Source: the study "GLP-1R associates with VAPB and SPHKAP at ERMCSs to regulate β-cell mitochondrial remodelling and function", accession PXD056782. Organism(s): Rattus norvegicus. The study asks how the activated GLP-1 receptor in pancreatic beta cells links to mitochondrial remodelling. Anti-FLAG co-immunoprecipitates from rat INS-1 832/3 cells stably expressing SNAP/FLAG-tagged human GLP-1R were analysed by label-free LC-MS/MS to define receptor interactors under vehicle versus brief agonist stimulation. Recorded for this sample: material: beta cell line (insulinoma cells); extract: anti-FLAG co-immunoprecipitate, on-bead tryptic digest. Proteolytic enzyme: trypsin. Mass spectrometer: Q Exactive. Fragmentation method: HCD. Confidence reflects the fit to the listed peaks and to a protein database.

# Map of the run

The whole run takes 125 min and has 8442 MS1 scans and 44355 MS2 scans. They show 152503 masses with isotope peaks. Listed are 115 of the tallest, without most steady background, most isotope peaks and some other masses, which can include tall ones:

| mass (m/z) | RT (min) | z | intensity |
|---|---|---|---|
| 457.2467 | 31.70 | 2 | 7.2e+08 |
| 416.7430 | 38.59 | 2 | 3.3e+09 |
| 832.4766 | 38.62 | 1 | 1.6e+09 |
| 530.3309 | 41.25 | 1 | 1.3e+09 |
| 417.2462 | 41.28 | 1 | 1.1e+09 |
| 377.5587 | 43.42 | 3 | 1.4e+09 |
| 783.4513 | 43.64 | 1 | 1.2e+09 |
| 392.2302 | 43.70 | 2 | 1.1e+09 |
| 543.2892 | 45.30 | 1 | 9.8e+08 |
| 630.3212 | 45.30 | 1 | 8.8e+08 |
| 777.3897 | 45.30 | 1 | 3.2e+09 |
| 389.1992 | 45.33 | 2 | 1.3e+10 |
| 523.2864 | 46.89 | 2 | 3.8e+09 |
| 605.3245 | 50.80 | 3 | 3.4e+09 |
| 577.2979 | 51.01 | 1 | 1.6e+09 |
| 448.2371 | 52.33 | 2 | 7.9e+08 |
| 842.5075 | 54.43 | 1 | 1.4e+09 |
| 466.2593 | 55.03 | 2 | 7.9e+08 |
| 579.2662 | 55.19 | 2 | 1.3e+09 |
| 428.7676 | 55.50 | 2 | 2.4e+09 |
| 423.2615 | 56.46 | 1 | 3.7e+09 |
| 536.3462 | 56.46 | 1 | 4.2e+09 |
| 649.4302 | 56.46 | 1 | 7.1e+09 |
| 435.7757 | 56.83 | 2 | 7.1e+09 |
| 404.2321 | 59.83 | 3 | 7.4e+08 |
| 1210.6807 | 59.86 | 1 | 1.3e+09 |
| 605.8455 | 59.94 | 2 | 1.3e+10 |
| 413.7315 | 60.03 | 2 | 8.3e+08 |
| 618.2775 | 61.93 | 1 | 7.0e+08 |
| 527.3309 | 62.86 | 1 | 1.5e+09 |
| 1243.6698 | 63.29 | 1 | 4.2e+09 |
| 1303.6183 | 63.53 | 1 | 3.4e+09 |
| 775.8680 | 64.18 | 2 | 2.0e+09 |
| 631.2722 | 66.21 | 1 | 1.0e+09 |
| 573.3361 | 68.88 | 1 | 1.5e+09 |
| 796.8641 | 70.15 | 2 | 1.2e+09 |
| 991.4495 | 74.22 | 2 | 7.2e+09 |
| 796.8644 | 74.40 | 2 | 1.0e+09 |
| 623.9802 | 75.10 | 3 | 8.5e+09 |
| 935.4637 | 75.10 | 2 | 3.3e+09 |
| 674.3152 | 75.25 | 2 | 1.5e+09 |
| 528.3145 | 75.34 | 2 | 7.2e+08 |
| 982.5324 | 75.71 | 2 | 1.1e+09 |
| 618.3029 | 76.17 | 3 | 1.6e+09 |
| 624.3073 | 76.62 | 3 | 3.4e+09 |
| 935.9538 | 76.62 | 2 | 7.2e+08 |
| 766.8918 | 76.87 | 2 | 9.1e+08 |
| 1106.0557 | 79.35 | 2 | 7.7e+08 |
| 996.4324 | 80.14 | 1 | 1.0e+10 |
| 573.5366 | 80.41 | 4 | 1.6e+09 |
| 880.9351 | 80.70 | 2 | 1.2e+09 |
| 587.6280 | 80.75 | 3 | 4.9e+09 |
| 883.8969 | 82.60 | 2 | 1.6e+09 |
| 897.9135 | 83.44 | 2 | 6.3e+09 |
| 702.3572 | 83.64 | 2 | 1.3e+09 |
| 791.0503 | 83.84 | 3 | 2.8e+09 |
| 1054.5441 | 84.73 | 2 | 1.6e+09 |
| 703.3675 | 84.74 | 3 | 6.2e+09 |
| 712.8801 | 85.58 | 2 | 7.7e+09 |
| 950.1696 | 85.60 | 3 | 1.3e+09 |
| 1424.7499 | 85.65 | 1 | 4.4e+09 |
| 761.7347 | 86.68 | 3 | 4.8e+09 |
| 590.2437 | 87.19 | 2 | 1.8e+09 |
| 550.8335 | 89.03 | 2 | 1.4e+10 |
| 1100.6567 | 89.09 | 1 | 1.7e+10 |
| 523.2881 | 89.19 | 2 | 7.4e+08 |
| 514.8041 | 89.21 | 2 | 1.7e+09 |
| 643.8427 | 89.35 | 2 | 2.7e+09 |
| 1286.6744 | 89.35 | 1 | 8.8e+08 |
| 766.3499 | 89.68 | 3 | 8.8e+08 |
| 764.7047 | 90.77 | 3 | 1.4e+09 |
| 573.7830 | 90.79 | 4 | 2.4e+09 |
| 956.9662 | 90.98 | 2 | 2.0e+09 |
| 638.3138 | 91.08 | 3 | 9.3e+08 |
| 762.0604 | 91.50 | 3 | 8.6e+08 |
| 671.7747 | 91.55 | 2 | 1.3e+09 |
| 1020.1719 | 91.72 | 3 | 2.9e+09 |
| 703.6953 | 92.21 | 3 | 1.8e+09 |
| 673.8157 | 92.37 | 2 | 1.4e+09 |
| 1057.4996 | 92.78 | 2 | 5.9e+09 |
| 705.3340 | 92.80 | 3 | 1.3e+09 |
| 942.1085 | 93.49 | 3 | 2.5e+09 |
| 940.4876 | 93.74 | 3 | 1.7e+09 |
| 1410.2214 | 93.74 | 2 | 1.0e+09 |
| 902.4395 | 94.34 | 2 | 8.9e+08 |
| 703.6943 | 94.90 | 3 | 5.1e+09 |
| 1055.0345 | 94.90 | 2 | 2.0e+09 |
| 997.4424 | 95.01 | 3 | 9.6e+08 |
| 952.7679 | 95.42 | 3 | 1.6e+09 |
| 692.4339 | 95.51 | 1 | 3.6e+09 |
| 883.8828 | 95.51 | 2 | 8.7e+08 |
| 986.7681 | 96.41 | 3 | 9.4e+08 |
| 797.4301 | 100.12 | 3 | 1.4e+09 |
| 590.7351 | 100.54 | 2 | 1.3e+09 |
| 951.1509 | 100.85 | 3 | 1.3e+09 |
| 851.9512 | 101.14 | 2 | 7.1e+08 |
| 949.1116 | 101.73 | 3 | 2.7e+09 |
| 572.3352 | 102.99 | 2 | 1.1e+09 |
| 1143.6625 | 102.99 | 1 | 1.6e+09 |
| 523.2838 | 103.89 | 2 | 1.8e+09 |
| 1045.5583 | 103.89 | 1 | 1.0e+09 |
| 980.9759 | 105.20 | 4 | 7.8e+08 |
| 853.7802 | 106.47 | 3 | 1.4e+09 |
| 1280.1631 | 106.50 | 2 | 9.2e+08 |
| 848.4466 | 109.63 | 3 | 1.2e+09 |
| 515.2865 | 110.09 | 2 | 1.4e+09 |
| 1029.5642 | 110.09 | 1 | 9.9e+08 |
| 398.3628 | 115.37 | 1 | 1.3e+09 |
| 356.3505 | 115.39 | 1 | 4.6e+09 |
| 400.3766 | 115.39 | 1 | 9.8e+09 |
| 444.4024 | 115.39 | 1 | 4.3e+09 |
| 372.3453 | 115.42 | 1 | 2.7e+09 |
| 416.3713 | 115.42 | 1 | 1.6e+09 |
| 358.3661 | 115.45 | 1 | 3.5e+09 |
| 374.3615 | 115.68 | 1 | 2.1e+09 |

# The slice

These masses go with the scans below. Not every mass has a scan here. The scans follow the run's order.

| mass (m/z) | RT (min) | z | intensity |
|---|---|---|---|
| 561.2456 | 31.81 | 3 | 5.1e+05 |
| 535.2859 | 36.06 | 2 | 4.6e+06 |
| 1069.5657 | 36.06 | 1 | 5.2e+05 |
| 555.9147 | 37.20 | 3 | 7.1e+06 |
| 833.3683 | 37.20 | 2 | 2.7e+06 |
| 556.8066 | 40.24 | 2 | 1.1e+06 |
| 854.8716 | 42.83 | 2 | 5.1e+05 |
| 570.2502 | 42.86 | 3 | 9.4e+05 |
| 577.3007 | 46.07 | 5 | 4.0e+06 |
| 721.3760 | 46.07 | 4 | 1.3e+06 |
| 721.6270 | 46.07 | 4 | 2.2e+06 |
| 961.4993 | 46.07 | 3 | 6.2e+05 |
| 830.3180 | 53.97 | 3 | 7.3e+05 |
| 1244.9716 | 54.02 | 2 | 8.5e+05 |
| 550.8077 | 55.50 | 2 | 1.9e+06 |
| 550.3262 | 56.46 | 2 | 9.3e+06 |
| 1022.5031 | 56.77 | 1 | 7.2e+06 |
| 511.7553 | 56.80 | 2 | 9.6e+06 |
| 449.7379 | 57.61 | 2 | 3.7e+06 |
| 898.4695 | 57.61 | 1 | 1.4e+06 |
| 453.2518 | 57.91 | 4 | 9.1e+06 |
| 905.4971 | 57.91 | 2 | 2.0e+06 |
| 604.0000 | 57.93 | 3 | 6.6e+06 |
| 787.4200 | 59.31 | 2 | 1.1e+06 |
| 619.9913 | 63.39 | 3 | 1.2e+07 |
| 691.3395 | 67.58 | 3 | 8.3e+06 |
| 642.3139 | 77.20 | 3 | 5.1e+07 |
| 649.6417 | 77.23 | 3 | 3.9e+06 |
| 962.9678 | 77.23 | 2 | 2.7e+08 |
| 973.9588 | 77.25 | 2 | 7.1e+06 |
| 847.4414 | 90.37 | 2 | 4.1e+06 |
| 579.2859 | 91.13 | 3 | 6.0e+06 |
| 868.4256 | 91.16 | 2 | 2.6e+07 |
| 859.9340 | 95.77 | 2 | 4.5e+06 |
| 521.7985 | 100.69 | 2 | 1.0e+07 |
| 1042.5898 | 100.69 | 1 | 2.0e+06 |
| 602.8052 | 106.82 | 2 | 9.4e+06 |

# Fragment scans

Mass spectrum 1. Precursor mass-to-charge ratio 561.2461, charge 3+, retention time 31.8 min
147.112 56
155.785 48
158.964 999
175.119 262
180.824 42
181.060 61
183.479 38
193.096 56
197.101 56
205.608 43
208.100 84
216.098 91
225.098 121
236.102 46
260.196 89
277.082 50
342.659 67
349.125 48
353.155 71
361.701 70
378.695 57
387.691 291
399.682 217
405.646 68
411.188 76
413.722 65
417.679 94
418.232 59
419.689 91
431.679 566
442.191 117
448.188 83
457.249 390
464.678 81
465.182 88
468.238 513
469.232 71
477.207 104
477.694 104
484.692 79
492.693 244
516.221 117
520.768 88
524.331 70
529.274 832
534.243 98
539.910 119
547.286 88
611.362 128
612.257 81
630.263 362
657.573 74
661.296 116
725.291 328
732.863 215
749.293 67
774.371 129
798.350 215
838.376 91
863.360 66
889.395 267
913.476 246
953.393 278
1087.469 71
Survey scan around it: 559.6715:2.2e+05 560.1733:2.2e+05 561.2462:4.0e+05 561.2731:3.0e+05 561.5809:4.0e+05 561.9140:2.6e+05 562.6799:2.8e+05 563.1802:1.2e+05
Peak annotations: 175.119 y1 | 197.101 a2 | 225.098 b2 | 353.155 b3 | 387.691 y7-64^2+ | 419.689 y7^2+ | 442.191 b8-18^2+ | 477.207 y8^2+ | 516.221 b4 | 529.274 y4-18 | 539.910 prec-64^3+ | 547.286 y4 | 612.257 b5-18 | 630.263 b5 | 774.371 y7-64 | 838.376 y7 | 889.395 y8-64 | 953.393 y8
Matches:
1) HSQYNVDGSM(ox)EKDR	very high, 99%

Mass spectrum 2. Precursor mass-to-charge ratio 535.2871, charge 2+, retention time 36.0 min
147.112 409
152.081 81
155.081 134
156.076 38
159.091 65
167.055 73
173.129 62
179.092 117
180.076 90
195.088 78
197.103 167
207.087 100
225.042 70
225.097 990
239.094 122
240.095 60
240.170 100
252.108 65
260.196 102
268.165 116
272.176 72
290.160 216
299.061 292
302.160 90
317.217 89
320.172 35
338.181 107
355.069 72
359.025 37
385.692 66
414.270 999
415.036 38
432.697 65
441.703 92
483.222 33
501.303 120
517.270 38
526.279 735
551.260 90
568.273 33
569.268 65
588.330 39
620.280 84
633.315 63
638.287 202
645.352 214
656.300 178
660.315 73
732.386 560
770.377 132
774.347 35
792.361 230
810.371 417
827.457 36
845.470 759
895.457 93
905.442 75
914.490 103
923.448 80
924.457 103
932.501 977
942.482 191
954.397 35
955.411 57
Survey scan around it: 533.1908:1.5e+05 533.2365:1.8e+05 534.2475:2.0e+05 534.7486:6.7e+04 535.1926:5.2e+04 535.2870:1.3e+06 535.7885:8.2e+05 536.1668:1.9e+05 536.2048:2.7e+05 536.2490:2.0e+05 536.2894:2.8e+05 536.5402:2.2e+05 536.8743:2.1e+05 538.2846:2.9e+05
Peak annotations: 147.112 y1 | 155.081 internal-PG | 197.103 a2 | 207.087 b2-18 | 225.097 b2 | 260.196 y2 | 268.165 internal-PGI | 317.217 y3 | 320.172 b3-18 | 338.181 b3 | 414.270 y4 | 501.303 y5 | 526.279 prec-18^2+ | 551.260 b6-18 | 569.268 b6 | 588.330 y6 | 638.287 b7-18 | 645.352 y7 | 656.300 b7 | 732.386 y8 | 792.361 b9-18 | 810.371 b9 | 827.457 y9-18 | 845.470 y9 | 895.457 a10 | 905.442 b10-18 | 914.490 y10-18 | 923.448 b10 | 932.501 y10
Matches:
1) HSLSGSSPGIK	very high, 99%

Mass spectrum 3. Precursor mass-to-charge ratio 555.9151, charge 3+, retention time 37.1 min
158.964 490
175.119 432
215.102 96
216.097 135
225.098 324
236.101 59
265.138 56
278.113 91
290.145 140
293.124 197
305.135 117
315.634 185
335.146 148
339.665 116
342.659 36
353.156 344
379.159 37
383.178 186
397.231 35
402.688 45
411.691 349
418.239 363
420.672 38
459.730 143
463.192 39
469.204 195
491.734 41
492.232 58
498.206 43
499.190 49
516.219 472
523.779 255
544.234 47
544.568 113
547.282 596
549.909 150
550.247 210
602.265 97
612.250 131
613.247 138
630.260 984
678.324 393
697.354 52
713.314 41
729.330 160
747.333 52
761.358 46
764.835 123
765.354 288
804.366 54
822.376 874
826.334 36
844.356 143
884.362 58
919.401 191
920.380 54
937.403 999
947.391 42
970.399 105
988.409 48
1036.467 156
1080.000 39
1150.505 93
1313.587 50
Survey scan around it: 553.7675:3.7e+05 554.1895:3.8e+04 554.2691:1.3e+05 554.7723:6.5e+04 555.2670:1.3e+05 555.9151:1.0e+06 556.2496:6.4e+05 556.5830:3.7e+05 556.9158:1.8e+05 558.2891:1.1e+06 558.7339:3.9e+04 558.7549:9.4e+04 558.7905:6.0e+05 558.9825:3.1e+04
Against scan 1, the neutral mass is about 15.99 Da lighter. Recurring here: scan 1's b2, b3, b4, b5, y1 and y4. Shifted by that mass, divided by the ion's charge: that scan's y7 to 822.376, y7^2+ to 411.691, y8 to 937.403, y8^2+ to 469.204.
Peak annotations: 175.119 y1 | 215.102 internal-VD | 216.097 internal-SQ | 225.098 b2 | 265.138 y4-18^2+ | 278.113 internal-YN | 290.145 y2 | 315.634 b5^2+ | 335.146 b3-18 | 339.665 y5^2+ | 353.156 b3 | 379.159 internal-SQY | 383.178 y6^2+ | 402.688 y7-18^2+ | 411.691 y7^2+ | 418.239 y3 | 469.204 y8^2+ | 498.206 b4-18 | 499.190 b4-17 | 516.219 b4 | 547.282 y4 | 549.909 prec-18^3+ | 550.247 prec-18^3+ iso1 | 602.265 a5 | 612.250 b5-18 | 630.260 b5 | 678.324 y5 | 729.330 b6 | 764.835 y13^2+ | 765.354 y6 | 804.366 y7-18 | 822.376 y7 | 844.356 b7 | 920.380 y8-17 | 937.403 y8 | 970.399 b9-18 | 988.409 b9 | 1036.467 y9 | 1150.505 y10 | 1313.587 y11
Matches:
1) HSQYNVDGSMEKDR	very high, 99%

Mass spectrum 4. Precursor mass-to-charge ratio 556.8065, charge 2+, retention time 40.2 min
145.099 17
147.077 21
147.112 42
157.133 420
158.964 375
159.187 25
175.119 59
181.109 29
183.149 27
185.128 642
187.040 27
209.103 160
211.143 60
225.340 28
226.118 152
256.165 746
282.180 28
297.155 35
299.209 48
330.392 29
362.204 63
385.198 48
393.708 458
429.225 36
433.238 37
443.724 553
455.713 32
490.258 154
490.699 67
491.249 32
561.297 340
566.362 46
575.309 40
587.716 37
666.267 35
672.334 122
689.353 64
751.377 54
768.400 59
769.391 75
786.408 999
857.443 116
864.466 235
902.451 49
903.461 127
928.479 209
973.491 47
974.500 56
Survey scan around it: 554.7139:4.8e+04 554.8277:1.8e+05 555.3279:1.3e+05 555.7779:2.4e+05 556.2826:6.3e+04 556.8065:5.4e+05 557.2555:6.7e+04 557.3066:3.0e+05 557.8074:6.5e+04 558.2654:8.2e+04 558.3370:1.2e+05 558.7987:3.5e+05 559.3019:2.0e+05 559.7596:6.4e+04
Peak annotations: 147.112 y1 | 157.133 a2 | 185.128 b2 | 226.118 internal-PQ | 256.165 b3 | 297.155 internal-APQ | 362.204 y3 | 385.198 y8-17^2+ | 393.708 y8^2+ | 429.225 y9^2+ | 433.238 y4 | 490.258 y5 | 561.297 y6 | 672.334 y7-17 | 689.353 y7 | 768.400 y8-18 | 786.408 y8 | 857.443 y9 | 928.479 y10
Matches:
1) ALAAPQAGANTK	very high, 99%

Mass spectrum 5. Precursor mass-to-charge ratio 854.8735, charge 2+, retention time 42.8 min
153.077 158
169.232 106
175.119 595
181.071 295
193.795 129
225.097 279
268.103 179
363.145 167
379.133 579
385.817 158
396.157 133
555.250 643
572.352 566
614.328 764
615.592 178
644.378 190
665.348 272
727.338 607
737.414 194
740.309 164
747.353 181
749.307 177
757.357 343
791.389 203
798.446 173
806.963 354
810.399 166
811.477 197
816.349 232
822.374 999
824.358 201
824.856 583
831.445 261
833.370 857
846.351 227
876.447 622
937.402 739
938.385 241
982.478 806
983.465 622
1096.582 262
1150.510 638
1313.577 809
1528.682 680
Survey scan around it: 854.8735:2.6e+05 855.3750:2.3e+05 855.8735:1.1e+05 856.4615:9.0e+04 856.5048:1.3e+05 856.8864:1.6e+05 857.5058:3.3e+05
Against scan 3, this peptide measures about 43.01 Da heavier. The peaks in common include scan 3's y1, y7, y8, y10 and y11. Moved by the same mass: scan 3's b2 to 268.103, b3 to 396.157.
Peak annotations: 153.077 a1 | 175.119 y1 | 181.071 b1 | 268.103 b2 | 379.133 b3-17 | 396.157 b3 | 822.374 y7 | 846.351 prec-17^2+ | 937.402 y8 | 1150.510 y10 | 1313.577 y11
Matches:
1) (carb)-HSQYNVDGSMEKDR	high, 85%

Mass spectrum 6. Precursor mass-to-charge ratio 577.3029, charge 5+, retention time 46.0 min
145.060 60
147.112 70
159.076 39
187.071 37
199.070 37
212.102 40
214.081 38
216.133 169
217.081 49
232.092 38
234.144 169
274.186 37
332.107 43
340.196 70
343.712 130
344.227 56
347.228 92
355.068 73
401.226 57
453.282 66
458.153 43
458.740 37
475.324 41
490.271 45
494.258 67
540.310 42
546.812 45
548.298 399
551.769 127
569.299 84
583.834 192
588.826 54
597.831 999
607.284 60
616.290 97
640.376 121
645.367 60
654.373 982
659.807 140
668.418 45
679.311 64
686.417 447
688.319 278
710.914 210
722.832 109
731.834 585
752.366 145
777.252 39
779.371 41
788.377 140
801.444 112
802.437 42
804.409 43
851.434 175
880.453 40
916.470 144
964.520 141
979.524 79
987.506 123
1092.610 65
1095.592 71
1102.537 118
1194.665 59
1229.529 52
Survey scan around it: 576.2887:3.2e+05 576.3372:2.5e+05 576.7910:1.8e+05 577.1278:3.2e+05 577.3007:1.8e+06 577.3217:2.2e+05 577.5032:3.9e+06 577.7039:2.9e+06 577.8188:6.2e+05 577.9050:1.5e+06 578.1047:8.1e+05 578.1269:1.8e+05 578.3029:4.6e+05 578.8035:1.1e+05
Peak annotations: 145.060 internal-SG | 147.112 y1 | 159.076 internal-DA-28 | 187.071 internal-DA | 199.070 internal-SE-18 | 212.102 internal-PN | 214.081 internal-SGS-18 | 216.133 b2 | 217.081 internal-SE | 232.092 internal-SGS | 234.144 y2 | 332.107 internal-SED | 340.196 internal-PNK | 343.712 y6^2+ | 344.227 b3 | 347.228 y3 | 401.226 y7^2+ | 453.282 internal-PNKL | 458.740 y8^2+ | 475.324 y4 | 494.258 y9^2+ | 540.310 internal-PNKLS | 548.298 b10^2+ | 551.769 y10^2+ | 588.826 b11-18^2+ | 597.831 b11^2+ | 607.284 y11-18^2+ | 616.290 y11^2+ | 645.367 b12-18^2+ | 654.373 b12^2+ | 659.807 y12^2+ | 668.418 b6 | 679.311 y13-18^2+ | 686.417 y6 | 688.319 y13^2+ | 710.914 b13^2+ | 722.832 y14-18^2+ | 731.834 y14^2+ | 779.371 y15-18^2+ | 788.377 y15^2+ | 801.444 y7 | 916.470 y8 | 987.506 y9 | 1095.592 b10 | 1102.537 y10 | 1194.665 b11
Matches:
1) SKKPARPNSEVLLSGSEDADDPNKLSK	very high, 99%

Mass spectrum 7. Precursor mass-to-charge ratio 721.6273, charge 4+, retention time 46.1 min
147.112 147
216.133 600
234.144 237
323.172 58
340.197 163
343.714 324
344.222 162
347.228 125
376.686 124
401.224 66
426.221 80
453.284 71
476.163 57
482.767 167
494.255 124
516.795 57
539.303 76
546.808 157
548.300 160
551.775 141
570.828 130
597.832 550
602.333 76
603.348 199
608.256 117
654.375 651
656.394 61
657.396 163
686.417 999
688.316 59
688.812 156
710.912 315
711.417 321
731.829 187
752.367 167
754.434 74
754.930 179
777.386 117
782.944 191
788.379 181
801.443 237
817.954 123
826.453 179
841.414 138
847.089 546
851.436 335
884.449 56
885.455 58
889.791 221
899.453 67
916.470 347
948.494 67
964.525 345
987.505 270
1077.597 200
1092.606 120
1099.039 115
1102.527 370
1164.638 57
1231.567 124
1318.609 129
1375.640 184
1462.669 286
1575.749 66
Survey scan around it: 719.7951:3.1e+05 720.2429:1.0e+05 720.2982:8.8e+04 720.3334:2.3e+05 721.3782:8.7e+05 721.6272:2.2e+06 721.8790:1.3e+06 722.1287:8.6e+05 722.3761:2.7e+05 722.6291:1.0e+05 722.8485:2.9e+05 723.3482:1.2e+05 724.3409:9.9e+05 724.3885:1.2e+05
Peak annotations: 147.112 y1 | 216.133 b2 | 234.144 y2 | 340.197 internal-PNK | 343.714 y6^2+ | 347.228 y3 | 401.224 y7^2+ | 453.284 internal-PNKL | 494.255 y9^2+ | 548.300 b10^2+ | 551.775 y10^2+ | 597.832 b11^2+ | 654.375 b12^2+ | 686.417 y6 | 688.316 y13^2+ | 688.812 y13^2+ iso1 | 710.912 b13^2+ | 711.417 b13^2+ iso1 | 731.829 y14^2+ | 754.434 b14^2+ | 754.930 b14^2+ iso1 | 782.944 b15^2+ | 788.379 y15^2+ | 801.443 y7 | 817.954 b16-17^2+ | 826.453 b16^2+ | 847.089 y24^3+ | 885.455 y17-18^2+ | 889.791 y25^3+ | 899.453 y8-17 | 916.470 y8 | 948.494 b18^2+ | 987.505 y9 | 1099.039 b21^2+ | 1102.527 y10 | 1231.567 y11 | 1318.609 y12 | 1375.640 y13 | 1462.669 y14 | 1575.749 y15
Matches:
1) SKKPARPNSEVLLSGSEDADDPNKLSK selected as M+1	very high, 99%

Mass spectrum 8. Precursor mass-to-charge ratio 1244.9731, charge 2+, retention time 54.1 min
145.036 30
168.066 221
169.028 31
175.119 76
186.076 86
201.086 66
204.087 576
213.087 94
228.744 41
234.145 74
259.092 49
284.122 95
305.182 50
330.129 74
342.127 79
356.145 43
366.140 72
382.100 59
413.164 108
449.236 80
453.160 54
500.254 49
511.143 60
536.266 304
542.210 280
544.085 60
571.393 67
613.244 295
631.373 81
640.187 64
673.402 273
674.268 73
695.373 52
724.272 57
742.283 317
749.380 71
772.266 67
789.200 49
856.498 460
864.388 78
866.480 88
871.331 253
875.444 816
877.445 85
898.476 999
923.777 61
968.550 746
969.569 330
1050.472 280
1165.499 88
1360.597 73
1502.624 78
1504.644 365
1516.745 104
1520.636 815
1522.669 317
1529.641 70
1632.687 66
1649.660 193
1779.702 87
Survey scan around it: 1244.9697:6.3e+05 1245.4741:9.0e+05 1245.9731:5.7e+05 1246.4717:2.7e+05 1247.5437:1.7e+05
Peak annotations: 201.086 b2 | 234.145 y2 | 284.122 b3-98 | 305.182 y3 | 330.129 internal-EEA | 356.145 internal-EEP | 382.100 b3 | 413.164 b4-98 | 449.236 y5 | 511.143 b4 | 536.266 y6 | 542.210 b5-98 | 613.244 b6-98 | 640.187 b5 | 742.283 b7-98 | 749.380 y8 | 871.331 b8-98 | 1050.472 y11 | 1165.499 y12 | 1502.624 y15-18 | 1520.636 y15
Matches:
1) AET(ph)EEAEEPEEDGEDNVSGSASK	very high, 98%

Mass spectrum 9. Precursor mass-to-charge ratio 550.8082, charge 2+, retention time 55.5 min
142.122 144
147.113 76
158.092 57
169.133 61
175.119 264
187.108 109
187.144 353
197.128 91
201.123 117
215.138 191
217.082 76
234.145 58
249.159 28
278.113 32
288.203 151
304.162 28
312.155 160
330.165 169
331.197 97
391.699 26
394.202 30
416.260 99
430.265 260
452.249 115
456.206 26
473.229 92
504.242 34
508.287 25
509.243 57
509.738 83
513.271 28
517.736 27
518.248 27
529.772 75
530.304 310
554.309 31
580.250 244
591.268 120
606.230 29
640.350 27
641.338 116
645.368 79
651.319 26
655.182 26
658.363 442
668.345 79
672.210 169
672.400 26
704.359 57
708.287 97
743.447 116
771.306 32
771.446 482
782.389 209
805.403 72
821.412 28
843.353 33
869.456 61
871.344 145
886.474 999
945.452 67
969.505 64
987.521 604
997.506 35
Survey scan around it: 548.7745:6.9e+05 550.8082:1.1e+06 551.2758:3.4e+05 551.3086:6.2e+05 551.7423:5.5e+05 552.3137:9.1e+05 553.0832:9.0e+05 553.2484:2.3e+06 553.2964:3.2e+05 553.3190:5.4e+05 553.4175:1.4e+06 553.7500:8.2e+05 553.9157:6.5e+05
Peak annotations: 158.092 y1-17 | 175.119 y1 | 187.144 a2 | 197.128 b2-18 | 215.138 b2 | 217.082 internal-TD | 288.203 y2 | 312.155 b3-18 | 330.165 b3 | 416.260 y3 | 530.304 y4 | 641.338 y5-17 | 658.363 y5 | 771.446 y6 | 886.474 y7 | 969.505 y8-18 | 987.521 y8
Matches:
1) ITDLQNQLR	very high, 99%

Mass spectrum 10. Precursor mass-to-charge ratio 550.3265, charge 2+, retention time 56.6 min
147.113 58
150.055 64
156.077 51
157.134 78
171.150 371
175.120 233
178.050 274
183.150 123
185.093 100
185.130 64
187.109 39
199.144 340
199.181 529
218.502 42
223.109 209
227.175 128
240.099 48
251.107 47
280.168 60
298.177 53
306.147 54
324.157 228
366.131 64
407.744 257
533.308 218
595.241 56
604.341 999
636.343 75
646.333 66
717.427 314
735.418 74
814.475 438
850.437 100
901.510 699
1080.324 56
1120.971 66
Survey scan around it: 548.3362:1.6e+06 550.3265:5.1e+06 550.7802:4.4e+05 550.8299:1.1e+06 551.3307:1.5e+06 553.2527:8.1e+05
Peak annotations: 157.134 internal-IA-28 | 171.150 a2 | 175.120 y1 | 185.093 internal-SP | 185.130 internal-IA | 187.109 internal-VS | 199.144 b2 | 280.168 internal-SPI-18 | 298.177 internal-SPI | 407.744 y8^2+ | 533.308 y5 | 604.341 y6 | 717.427 y7 | 814.475 y8 | 901.510 y9
Matches:
1) VVSPIATTGVR	very high, 99%

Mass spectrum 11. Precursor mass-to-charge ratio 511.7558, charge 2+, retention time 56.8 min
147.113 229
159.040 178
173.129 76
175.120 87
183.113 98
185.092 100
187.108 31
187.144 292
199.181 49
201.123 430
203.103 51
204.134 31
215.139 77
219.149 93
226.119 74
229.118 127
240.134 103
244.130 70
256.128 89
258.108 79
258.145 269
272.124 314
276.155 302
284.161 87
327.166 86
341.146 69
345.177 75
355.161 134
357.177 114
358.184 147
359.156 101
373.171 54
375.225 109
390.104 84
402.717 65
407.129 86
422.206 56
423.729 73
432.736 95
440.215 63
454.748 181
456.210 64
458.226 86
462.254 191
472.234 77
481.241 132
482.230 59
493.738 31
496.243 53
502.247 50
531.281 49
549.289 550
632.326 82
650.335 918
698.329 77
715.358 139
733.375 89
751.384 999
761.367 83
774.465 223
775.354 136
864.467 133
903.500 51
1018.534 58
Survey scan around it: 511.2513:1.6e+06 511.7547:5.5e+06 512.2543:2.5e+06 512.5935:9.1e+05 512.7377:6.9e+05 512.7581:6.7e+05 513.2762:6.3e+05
Peak annotations: 147.113 y1 | 159.040 b1 | 185.092 internal-TT-18 | 187.108 internal-SV | 187.144 internal-LT-28 | 201.123 internal-VE-28 | 203.103 internal-TT | 215.139 internal-LT | 229.118 internal-VE | 244.130 a2 | 258.145 y2-18 | 272.124 b2 | 276.155 y2 | 345.177 a3 | 355.161 b3-18 | 373.171 b3 | 375.225 y3 | 423.729 y8-18^2+ | 432.736 y8^2+ | 456.210 b4-18 | 462.254 y4 | 531.281 y5-18 | 549.289 y5 | 632.326 y6-18 | 650.335 y6 | 733.375 y7-18 | 751.384 y7 | 864.467 y8
Matches:
1) (carb)-DLTTSSVEK	high, 90%

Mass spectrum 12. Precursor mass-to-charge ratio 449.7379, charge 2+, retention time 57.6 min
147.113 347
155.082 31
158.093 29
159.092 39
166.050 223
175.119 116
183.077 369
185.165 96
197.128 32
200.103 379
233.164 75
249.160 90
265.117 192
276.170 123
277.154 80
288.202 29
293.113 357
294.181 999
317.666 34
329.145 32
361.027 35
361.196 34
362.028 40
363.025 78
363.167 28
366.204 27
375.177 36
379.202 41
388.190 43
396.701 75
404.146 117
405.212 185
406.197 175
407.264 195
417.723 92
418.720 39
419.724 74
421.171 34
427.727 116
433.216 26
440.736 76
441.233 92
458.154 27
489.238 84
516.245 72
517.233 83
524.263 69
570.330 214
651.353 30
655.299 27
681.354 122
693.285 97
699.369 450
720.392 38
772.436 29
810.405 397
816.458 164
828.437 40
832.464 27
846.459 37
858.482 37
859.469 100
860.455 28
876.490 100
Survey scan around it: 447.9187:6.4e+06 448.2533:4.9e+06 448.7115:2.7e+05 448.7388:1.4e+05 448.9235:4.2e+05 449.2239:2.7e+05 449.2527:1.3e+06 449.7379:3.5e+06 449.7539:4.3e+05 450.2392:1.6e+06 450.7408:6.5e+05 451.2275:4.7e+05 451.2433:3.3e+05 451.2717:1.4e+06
Peak annotations: 147.113 y1 | 183.077 b2-17 | 200.103 b2 | 265.117 internal-EY-28 | 276.170 y2-18 | 277.154 y2-17 | 293.113 internal-EY | 294.181 y2 | 329.145 b3 | 388.190 internal-EYI-18 | 405.212 y6-18^2+ | 406.197 internal-EYI | 407.264 y3 | 421.171 internal-QEY | 440.736 prec-18^2+ | 570.330 y4 | 681.354 y5-18 | 699.369 y5 | 810.405 y6-17
Matches:
1) AQEYIFK	very high, 99%

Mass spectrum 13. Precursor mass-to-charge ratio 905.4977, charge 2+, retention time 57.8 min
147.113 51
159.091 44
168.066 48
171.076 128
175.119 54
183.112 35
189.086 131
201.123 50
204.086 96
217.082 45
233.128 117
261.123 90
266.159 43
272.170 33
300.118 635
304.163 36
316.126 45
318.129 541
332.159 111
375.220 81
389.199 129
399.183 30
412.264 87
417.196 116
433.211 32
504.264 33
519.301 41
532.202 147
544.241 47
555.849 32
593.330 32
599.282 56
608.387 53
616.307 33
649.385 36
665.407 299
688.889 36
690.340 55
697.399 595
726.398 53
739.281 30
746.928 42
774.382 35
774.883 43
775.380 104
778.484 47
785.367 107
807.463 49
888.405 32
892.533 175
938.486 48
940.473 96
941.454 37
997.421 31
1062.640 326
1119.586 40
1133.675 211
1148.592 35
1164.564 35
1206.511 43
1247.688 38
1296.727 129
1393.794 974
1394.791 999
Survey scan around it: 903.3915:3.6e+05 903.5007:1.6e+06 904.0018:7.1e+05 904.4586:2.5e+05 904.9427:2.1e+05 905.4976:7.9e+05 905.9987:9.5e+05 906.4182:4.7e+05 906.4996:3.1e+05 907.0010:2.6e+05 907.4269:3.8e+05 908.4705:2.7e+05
Peak annotations: 147.113 y1 | 171.076 b2-18 | 189.086 b2 | 217.082 internal-SE | 233.128 internal-PY-28 | 261.123 internal-PY | 266.159 internal-HK | 300.118 b3-18 | 318.129 b3 | 332.159 internal-PYA | 389.199 a4 | 399.183 b4-18 | 412.264 y3 | 417.196 b4 | 608.387 y5 | 616.307 internal-PYAGIN | 665.407 y6 | 688.889 y13-17^2+ | 697.399 y13^2+ | 746.928 y14^2+ | 778.484 y7 | 892.533 y8 | 1062.640 y10 | 1133.675 y11 | 1296.727 y12 | 1393.794 y13 | 1394.791 y13 iso1
Matches:
1) TSEVPYAGINIGPVHKK	very high, 99%

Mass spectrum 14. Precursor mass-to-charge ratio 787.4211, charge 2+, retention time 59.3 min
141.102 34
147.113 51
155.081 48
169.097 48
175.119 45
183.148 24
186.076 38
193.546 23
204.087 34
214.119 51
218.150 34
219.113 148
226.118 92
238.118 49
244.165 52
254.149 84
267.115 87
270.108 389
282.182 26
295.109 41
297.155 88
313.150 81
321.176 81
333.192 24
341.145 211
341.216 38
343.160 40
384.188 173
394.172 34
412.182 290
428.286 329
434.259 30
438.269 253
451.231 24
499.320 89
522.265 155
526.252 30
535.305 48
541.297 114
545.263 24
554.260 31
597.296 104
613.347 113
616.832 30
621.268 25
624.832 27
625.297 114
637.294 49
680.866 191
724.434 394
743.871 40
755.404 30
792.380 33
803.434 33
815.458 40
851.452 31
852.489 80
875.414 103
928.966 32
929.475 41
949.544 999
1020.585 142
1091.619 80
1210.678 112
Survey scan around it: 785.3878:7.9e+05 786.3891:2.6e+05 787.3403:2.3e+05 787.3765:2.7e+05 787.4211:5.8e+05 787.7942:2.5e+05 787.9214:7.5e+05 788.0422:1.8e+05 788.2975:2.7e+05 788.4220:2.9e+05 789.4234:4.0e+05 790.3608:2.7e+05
Peak annotations: 141.102 internal-AP-28 | 147.113 y1 | 155.081 internal-PG | 169.097 internal-AP | 214.119 b3 | 218.150 y2 | 226.118 internal-APG | 254.149 internal-GVP | 270.108 internal-PGD | 282.182 internal-APL | 297.155 internal-AAPG | 341.145 internal-PGDA | 412.182 internal-PGDAA | 428.286 y4 | 451.231 internal-PGAPGA | 499.320 y5 | 554.260 b7 | 597.296 a8 | 625.297 b8 | 680.866 y16^2+ | 724.434 y8 | 852.489 y10 | 949.544 y11 | 1020.585 y12 | 1091.619 y13
Matches:
1) GGVPGDAAPGAPGAAPLAK	very high, 99%

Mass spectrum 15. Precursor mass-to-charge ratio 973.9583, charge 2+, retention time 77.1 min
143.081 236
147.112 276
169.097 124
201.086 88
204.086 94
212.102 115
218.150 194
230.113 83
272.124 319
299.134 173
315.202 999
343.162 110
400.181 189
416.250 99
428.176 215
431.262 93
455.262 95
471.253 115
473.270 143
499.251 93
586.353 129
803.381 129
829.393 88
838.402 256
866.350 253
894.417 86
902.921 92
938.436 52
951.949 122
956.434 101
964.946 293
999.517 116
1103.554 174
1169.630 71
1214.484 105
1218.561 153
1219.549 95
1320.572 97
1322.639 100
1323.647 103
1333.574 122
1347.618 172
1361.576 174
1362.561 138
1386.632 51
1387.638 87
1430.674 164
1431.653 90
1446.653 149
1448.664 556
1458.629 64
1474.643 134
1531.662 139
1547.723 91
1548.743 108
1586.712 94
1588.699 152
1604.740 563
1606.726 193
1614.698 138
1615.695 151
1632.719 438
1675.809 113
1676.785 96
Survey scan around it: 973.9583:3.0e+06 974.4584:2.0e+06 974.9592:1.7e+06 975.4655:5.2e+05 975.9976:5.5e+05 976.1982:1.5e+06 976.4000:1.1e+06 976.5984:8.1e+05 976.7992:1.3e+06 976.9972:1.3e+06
Peak annotations: 143.081 b2 | 147.112 y1 | 169.097 internal-PA | 201.086 internal-AE | 218.150 y2 | 272.124 b3 | 315.202 y3 | 343.162 b4 | 400.181 b5 | 416.250 y4 | 455.262 y5-18 | 471.253 a6 | 473.270 y5 | 499.251 b6 | 586.353 y6 | 829.393 y16-18^2+ | 838.402 y16^2+ | 866.350 b9 | 894.417 y17-17^2+ | 902.921 y17^2+ | 938.436 y18^2+ | 964.946 prec-18^2+ | 1214.484 b12 | 1218.561 y11 | 1347.618 y12 | 1361.576 b13 | 1431.653 y13-17 | 1446.653 a14 | 1448.664 y13 | 1474.643 b14 | 1531.662 b15 | 1547.723 y14 | 1604.740 y15 | 1614.698 b16-18 | 1615.695 b16-17 | 1632.719 b16 | 1675.809 y16
Matches:
1) AAEAGVTEDQYGFLGTPAK with a sodium ion in place of a proton (+21.982 Da); the site is not settled	high, 90%

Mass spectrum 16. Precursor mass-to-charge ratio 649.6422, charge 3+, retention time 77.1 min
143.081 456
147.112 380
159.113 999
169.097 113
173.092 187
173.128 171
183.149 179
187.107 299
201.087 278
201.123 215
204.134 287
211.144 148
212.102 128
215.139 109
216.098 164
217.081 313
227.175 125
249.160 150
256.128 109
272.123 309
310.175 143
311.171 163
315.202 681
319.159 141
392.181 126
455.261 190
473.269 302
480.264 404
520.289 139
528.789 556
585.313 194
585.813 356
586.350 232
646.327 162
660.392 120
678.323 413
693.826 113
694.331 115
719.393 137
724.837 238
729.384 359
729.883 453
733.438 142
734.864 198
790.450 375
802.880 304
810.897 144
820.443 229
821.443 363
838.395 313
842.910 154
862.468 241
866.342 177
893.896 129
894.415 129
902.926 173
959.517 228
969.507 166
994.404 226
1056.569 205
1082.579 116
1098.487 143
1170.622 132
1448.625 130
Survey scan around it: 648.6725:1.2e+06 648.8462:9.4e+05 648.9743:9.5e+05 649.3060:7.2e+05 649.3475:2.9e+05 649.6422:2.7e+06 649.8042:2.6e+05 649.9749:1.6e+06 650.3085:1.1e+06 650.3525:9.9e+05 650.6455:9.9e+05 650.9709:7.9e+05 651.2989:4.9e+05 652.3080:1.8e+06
The same neutral mass as scan 15, at another charge and at about the same time. Recurring here: that scan's b3, b9, y1, y3, y5, y6, y16^2+ and y17^2+.
Peak annotations: 143.081 b2 | 147.112 y1 | 201.123 y2-17 | 256.128 internal-GTP | 272.123 b3 | 315.202 y3 | 455.261 y5-18 | 473.269 y5 | 586.350 y6 | 724.837 y13^2+ | 790.450 y8 | 802.880 y15^2+ | 838.395 y16^2+ | 866.342 b9 | 894.415 y17-17^2+ | 902.926 y17^2+ | 994.404 b10
Matches:
1) AAEAGVTEDQYGFLGTPAK with a sodium ion in place of a proton (+21.982 Da) (unlocalised)	high, 90%

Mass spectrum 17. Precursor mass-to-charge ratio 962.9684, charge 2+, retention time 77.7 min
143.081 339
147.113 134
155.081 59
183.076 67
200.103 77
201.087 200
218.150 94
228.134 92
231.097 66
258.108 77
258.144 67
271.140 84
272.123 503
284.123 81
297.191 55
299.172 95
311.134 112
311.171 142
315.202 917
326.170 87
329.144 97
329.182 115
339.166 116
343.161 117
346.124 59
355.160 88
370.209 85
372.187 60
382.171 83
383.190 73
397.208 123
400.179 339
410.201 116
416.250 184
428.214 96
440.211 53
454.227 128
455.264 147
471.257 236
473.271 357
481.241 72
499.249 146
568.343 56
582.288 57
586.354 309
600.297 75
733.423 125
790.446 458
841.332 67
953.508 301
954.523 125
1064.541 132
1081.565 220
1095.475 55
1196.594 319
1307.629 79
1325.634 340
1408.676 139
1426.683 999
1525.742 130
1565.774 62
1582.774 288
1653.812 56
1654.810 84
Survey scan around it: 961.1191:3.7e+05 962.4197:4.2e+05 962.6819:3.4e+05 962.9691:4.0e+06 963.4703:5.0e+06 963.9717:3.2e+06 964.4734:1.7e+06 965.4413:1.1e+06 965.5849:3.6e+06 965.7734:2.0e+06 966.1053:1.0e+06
Compared with scan 15, the neutral mass is about 21.98 Da lighter. The peaks in common include scan 15's b5, b6, y1, y2, y3, y4, y5 and y6. Shifted by that mass: scan 15's y11 to 1196.594, y12 to 1325.634, y13 to 1426.683, y14 to 1525.742, y15 to 1582.774.
Peak annotations: 143.081 b2 | 147.113 y1 | 183.076 internal-AE-18 | 201.087 internal-AE | 218.150 y2 | 228.134 internal-AGV | 231.097 internal-TE | 258.108 internal-EAG | 258.144 internal-GVT | 272.123 b3 | 297.191 y3-18 | 315.202 y3 | 329.144 internal-AEAG | 329.182 internal-AGVT | 343.161 b4 | 346.124 internal-TED | 372.187 a5 | 382.171 b5-18 | 400.179 b5 | 416.250 y4 | 455.264 y5-18 | 471.257 a6 | 473.271 y5 | 481.241 b6-18 | 499.249 b6 | 568.343 y6-18 | 582.288 b7-18 | 586.354 y6 | 600.297 b7 | 733.423 y7 | 790.446 y8 | 953.508 y9 | 1064.541 y10-17 | 1081.565 y10 | 1196.594 y11 | 1307.629 y12-18 | 1325.634 y12 | 1408.676 y13-18 | 1426.683 y13 | 1525.742 y14 | 1582.774 y15 | 1653.812 y16 | 1654.810 y16 iso1
Matches:
1) AAEAGVTEDQYGFLGTPAK	very high, 99%

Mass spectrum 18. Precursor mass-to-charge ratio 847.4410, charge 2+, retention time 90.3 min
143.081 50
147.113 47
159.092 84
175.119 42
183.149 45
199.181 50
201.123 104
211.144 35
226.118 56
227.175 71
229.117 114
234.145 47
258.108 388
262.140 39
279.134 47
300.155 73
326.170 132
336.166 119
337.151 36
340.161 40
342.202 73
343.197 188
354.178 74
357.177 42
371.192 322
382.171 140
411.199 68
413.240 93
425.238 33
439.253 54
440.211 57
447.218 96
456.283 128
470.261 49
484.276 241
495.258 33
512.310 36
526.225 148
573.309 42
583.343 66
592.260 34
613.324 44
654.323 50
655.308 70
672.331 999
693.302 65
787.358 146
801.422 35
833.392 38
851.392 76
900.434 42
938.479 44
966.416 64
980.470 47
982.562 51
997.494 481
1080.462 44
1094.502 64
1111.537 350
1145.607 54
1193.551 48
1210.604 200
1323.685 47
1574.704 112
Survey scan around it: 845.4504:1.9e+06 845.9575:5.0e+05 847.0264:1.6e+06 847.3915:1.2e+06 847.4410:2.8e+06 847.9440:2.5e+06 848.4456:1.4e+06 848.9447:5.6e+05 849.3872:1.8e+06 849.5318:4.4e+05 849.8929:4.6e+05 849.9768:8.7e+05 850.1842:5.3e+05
Peak annotations: 143.081 b2 | 147.113 y1 | 183.149 internal-PL-28 | 199.181 internal-LL-28 | 201.123 internal-DL-28 | 211.144 internal-PL | 226.118 internal-PQ | 227.175 internal-LL | 229.117 internal-DL | 258.108 b3 | 262.140 y2 | 300.155 internal-ADL | 326.170 internal-PLD | 340.161 internal-PQN | 342.202 internal-DLL | 343.197 a4 | 371.192 b4 | 411.199 internal-PQNA | 413.240 internal-ADLL | 440.211 internal-NPLD | 447.218 y4 | 456.283 a5 | 484.276 b5 | 526.225 internal-PQNAD | 583.343 b6 | 654.323 y6-18 | 655.308 y6-17 | 672.331 y6 | 787.358 y7 | 900.434 y8 | 980.470 y9-17 | 997.494 y9 | 1094.502 y10-17 | 1111.537 y10 | 1210.604 y11 | 1323.685 y12
Matches:
1) AADLLVNPLDPQNADK	very high, 99%

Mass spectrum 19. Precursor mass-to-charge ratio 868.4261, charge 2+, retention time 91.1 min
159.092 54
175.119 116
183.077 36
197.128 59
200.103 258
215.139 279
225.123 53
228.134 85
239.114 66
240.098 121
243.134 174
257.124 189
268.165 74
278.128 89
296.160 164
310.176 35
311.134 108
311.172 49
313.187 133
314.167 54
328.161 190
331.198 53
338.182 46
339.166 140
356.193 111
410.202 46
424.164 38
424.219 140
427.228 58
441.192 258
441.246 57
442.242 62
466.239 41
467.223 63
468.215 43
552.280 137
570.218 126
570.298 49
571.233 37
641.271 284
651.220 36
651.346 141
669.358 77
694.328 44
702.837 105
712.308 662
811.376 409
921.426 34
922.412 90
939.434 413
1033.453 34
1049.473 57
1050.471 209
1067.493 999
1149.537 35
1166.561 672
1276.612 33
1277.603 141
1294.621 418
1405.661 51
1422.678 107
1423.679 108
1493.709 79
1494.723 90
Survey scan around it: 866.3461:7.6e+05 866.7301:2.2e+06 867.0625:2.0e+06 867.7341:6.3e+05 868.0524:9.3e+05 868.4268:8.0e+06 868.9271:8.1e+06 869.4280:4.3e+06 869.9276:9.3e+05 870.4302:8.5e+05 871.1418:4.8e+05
Peak annotations: 175.119 y1 | 200.103 internal-AQ | 215.139 a2 | 225.123 b2-18 | 228.134 internal-QV | 243.134 b2 | 257.124 internal-QQ | 278.128 y2 | 296.160 b3-18 | 313.187 internal-LAQ | 314.167 b3 | 328.161 internal-AQQ | 356.193 internal-QQV | 424.164 y3-17 | 424.219 b4-18 | 427.228 internal-AQQV | 441.192 y3 | 441.246 internal-LAQQ | 552.280 b5-18 | 641.271 y5 | 651.346 b6-18 | 669.358 b6 | 702.837 y12-18^2+ | 712.308 y6 | 811.376 y7 | 921.426 y8-18 | 922.412 y8-17 | 939.434 y8 | 1049.473 y9-18 | 1050.471 y9-17 | 1067.493 y9 | 1149.537 y10-17 | 1166.561 y10 | 1276.612 y11-18 | 1277.603 y11-17 | 1294.621 y11 | 1405.661 y12-17 | 1422.678 y12 | 1423.679 y12 iso1 | 1493.709 y13 | 1494.723 y13 iso1
Matches:
1) ELAQQVQQVAAEYCR	very high, 99%

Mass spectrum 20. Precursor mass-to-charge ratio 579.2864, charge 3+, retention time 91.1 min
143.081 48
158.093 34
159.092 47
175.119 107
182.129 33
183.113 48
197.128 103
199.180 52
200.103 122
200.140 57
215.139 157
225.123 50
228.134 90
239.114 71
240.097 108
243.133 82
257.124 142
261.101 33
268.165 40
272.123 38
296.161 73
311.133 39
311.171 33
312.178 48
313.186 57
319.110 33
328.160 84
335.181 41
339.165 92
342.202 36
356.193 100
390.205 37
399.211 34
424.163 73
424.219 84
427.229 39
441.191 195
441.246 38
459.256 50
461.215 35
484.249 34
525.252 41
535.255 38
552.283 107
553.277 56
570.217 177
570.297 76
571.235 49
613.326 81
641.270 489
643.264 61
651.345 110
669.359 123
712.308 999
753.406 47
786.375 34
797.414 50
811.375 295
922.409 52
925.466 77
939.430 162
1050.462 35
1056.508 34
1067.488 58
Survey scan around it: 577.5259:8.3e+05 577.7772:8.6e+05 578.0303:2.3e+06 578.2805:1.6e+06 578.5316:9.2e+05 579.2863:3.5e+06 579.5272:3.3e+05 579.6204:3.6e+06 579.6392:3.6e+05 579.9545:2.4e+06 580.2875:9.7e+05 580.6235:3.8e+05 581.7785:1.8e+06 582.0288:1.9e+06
The same neutral mass as scan 19, at another charge and at about the same time. The peaks in common include that scan's b6, y1, y3, y5, y6, y7, y8 and y9.
Peak annotations: 143.081 internal-AA | 158.093 y1-17 | 175.119 y1 | 200.103 internal-AQ | 200.140 internal-QV-28 | 215.139 a2 | 225.123 b2-18 | 228.134 internal-QV | 243.133 b2 | 257.124 internal-QQ | 261.101 y2-17 | 272.123 internal-AAE | 296.161 b3-18 | 313.186 internal-LAQ | 328.160 internal-AQQ | 356.193 internal-QQV | 424.163 y3-17 | 424.219 b4-18 | 427.229 internal-AQQV | 441.191 y3 | 441.246 internal-LAQQ | 461.215 y8-18^2+ | 484.249 internal-QQVQ | 525.252 y9-18^2+ | 552.283 b5-18 | 641.270 y5 | 651.345 b6-18 | 669.359 b6 | 712.308 y6 | 797.414 b7 | 811.375 y7 | 922.409 y8-17 | 925.466 b8 | 939.430 y8 | 1050.462 y9-17 | 1067.488 y9
Matches:
1) ELAQQVQQVAAEYCR	very high, 99%

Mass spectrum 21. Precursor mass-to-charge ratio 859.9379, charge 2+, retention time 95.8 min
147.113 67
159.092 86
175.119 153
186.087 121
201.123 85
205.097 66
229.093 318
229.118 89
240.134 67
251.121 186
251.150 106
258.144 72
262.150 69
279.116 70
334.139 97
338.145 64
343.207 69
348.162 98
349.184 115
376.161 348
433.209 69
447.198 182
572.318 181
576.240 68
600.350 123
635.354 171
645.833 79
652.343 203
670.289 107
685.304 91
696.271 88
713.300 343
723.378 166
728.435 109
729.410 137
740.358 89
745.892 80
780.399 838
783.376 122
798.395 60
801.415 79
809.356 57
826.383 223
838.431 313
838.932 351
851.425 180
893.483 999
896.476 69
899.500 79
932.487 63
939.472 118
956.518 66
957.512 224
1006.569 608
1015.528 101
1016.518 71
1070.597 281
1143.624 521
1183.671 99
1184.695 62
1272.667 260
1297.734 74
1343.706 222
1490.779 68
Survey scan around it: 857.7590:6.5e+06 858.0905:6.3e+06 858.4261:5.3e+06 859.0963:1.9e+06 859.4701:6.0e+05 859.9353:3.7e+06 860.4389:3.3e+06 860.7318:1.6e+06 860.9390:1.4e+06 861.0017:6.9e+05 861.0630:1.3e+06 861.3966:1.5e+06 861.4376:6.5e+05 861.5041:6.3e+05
Peak annotations: none
Matches: not identified

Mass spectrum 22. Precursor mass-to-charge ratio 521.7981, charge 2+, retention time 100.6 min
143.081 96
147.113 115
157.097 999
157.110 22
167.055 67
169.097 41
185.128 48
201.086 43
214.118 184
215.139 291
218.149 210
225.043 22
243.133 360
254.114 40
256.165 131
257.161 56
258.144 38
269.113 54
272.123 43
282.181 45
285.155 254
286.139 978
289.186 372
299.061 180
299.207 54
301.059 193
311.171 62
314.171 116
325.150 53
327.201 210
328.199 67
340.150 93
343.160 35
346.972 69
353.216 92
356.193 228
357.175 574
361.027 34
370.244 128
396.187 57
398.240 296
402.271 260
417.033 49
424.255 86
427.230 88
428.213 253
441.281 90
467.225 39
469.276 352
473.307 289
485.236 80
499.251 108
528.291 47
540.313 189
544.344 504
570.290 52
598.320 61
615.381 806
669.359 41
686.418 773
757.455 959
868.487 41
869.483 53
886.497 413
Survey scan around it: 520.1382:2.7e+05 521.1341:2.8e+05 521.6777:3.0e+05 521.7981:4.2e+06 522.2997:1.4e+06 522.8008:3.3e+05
Peak annotations: 143.081 internal-AA | 147.113 y1 | 157.097 b1 | 185.128 internal-AL | 201.086 internal-EA | 214.118 internal-AAA | 218.149 y2 | 254.114 internal-EAA-18 | 256.165 internal-AAL | 258.144 a2 | 272.123 internal-EAA | 285.155 internal-AAAA | 286.139 b2 | 289.186 y3 | 327.201 internal-AAAL | 343.160 internal-EAAA | 357.175 b3 | 402.271 y4 | 428.213 b4 | 473.307 y5 | 499.251 b5 | 544.344 y6 | 570.290 b6 | 615.381 y7 | 686.418 y8 | 757.455 y9 | 868.487 y10-18 | 886.497 y10
Matches:
1) (carb)-LEAAAAALAAK	high, 90%

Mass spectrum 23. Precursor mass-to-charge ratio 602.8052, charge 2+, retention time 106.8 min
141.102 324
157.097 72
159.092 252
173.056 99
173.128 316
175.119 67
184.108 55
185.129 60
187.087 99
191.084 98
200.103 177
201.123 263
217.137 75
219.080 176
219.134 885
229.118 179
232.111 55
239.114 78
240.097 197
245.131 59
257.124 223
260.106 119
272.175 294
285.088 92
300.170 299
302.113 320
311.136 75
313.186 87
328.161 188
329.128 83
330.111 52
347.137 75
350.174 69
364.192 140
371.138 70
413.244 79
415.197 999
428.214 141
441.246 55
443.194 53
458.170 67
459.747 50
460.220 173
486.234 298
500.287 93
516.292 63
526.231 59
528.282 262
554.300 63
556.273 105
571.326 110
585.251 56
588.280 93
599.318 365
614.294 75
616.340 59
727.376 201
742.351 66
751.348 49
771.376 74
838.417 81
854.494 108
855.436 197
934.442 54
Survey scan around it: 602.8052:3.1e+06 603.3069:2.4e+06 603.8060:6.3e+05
Peak annotations: 159.092 imm(W) | 185.129 internal-LA | 191.084 internal-MS-28 | 200.103 internal-AQ | 201.123 y2-18 | 219.080 internal-MS | 219.134 y2 | 229.118 internal-DL | 232.111 internal-QM-28 | 257.124 internal-QQ | 260.106 internal-QM | 272.175 a2 | 300.170 b2 | 302.113 internal-WD | 313.186 internal-LAQ | 328.161 internal-AQQ | 329.128 internal-QMS-18 | 347.137 internal-QMS | 350.174 y3 | 415.197 b3 | 428.214 internal-DLAQ | 441.246 internal-LAQQ | 460.220 y4-18 | 486.234 internal-WDLA | 500.287 a4 | 528.282 b4 | 571.326 a5 | 588.280 y5-18 | 599.318 b5 | 727.376 b6 | 838.417 b7-17 | 855.436 b7
Matches:
1) IWDLAQQMSL	very high, 99%

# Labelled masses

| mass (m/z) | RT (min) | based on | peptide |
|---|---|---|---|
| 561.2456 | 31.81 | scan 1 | HSQYNVDGSM(ox)EKDR |
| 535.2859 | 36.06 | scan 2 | HSLSGSSPGIK |
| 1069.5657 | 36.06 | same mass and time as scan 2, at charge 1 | HSLSGSSPGIK |
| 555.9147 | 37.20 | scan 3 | HSQYNVDGSMEKDR |
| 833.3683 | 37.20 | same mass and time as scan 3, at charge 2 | HSQYNVDGSMEKDR |
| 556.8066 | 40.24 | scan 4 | ALAAPQAGANTK |
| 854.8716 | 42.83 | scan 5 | (carb)-HSQYNVDGSMEKDR |
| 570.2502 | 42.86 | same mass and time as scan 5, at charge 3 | (carb)-HSQYNVDGSMEKDR |
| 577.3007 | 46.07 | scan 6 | SKKPARPNSEVLLSGSEDADDPNKLSK |
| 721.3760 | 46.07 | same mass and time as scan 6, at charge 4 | SKKPARPNSEVLLSGSEDADDPNKLSK |
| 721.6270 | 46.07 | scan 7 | SKKPARPNSEVLLSGSEDADDPNKLSK selected as M+1 |
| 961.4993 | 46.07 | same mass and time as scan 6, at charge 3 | SKKPARPNSEVLLSGSEDADDPNKLSK |
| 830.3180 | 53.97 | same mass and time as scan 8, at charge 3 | AET(ph)EEAEEPEEDGEDNVSGSASK |
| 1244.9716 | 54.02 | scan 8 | AET(ph)EEAEEPEEDGEDNVSGSASK |
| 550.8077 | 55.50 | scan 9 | ITDLQNQLR |
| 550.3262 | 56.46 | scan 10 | VVSPIATTGVR |
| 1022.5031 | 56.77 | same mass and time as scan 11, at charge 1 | (carb)-DLTTSSVEK |
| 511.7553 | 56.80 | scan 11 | (carb)-DLTTSSVEK |
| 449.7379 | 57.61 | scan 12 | AQEYIFK |
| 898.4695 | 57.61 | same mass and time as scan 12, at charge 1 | AQEYIFK |
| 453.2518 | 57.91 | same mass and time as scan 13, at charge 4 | TSEVPYAGINIGPVHKK |
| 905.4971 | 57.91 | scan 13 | TSEVPYAGINIGPVHKK |
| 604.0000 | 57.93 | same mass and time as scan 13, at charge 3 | TSEVPYAGINIGPVHKK |
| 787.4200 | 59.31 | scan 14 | GGVPGDAAPGAPGAAPLAK |
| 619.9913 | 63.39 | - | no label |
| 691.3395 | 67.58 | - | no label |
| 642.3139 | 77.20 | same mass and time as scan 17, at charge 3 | AAEAGVTEDQYGFLGTPAK |
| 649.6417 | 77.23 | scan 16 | AAEAGVTEDQYGFLGTPAK with a sodium ion in place of a proton (+21.982 Da) (unlocalised) |
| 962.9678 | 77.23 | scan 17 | AAEAGVTEDQYGFLGTPAK |
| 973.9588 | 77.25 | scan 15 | AAEAGVTEDQYGFLGTPAK with a sodium ion in place of a proton (+21.982 Da) (unlocalised) |
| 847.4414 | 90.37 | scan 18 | AADLLVNPLDPQNADK |
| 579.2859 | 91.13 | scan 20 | ELAQQVQQVAAEYCR |
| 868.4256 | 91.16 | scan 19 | ELAQQVQQVAAEYCR |
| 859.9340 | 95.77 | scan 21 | no label |
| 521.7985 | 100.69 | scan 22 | (carb)-LEAAAAALAAK |
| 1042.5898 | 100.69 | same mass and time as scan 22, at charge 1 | (carb)-LEAAAAALAAK |
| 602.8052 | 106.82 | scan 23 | IWDLAQQMSL |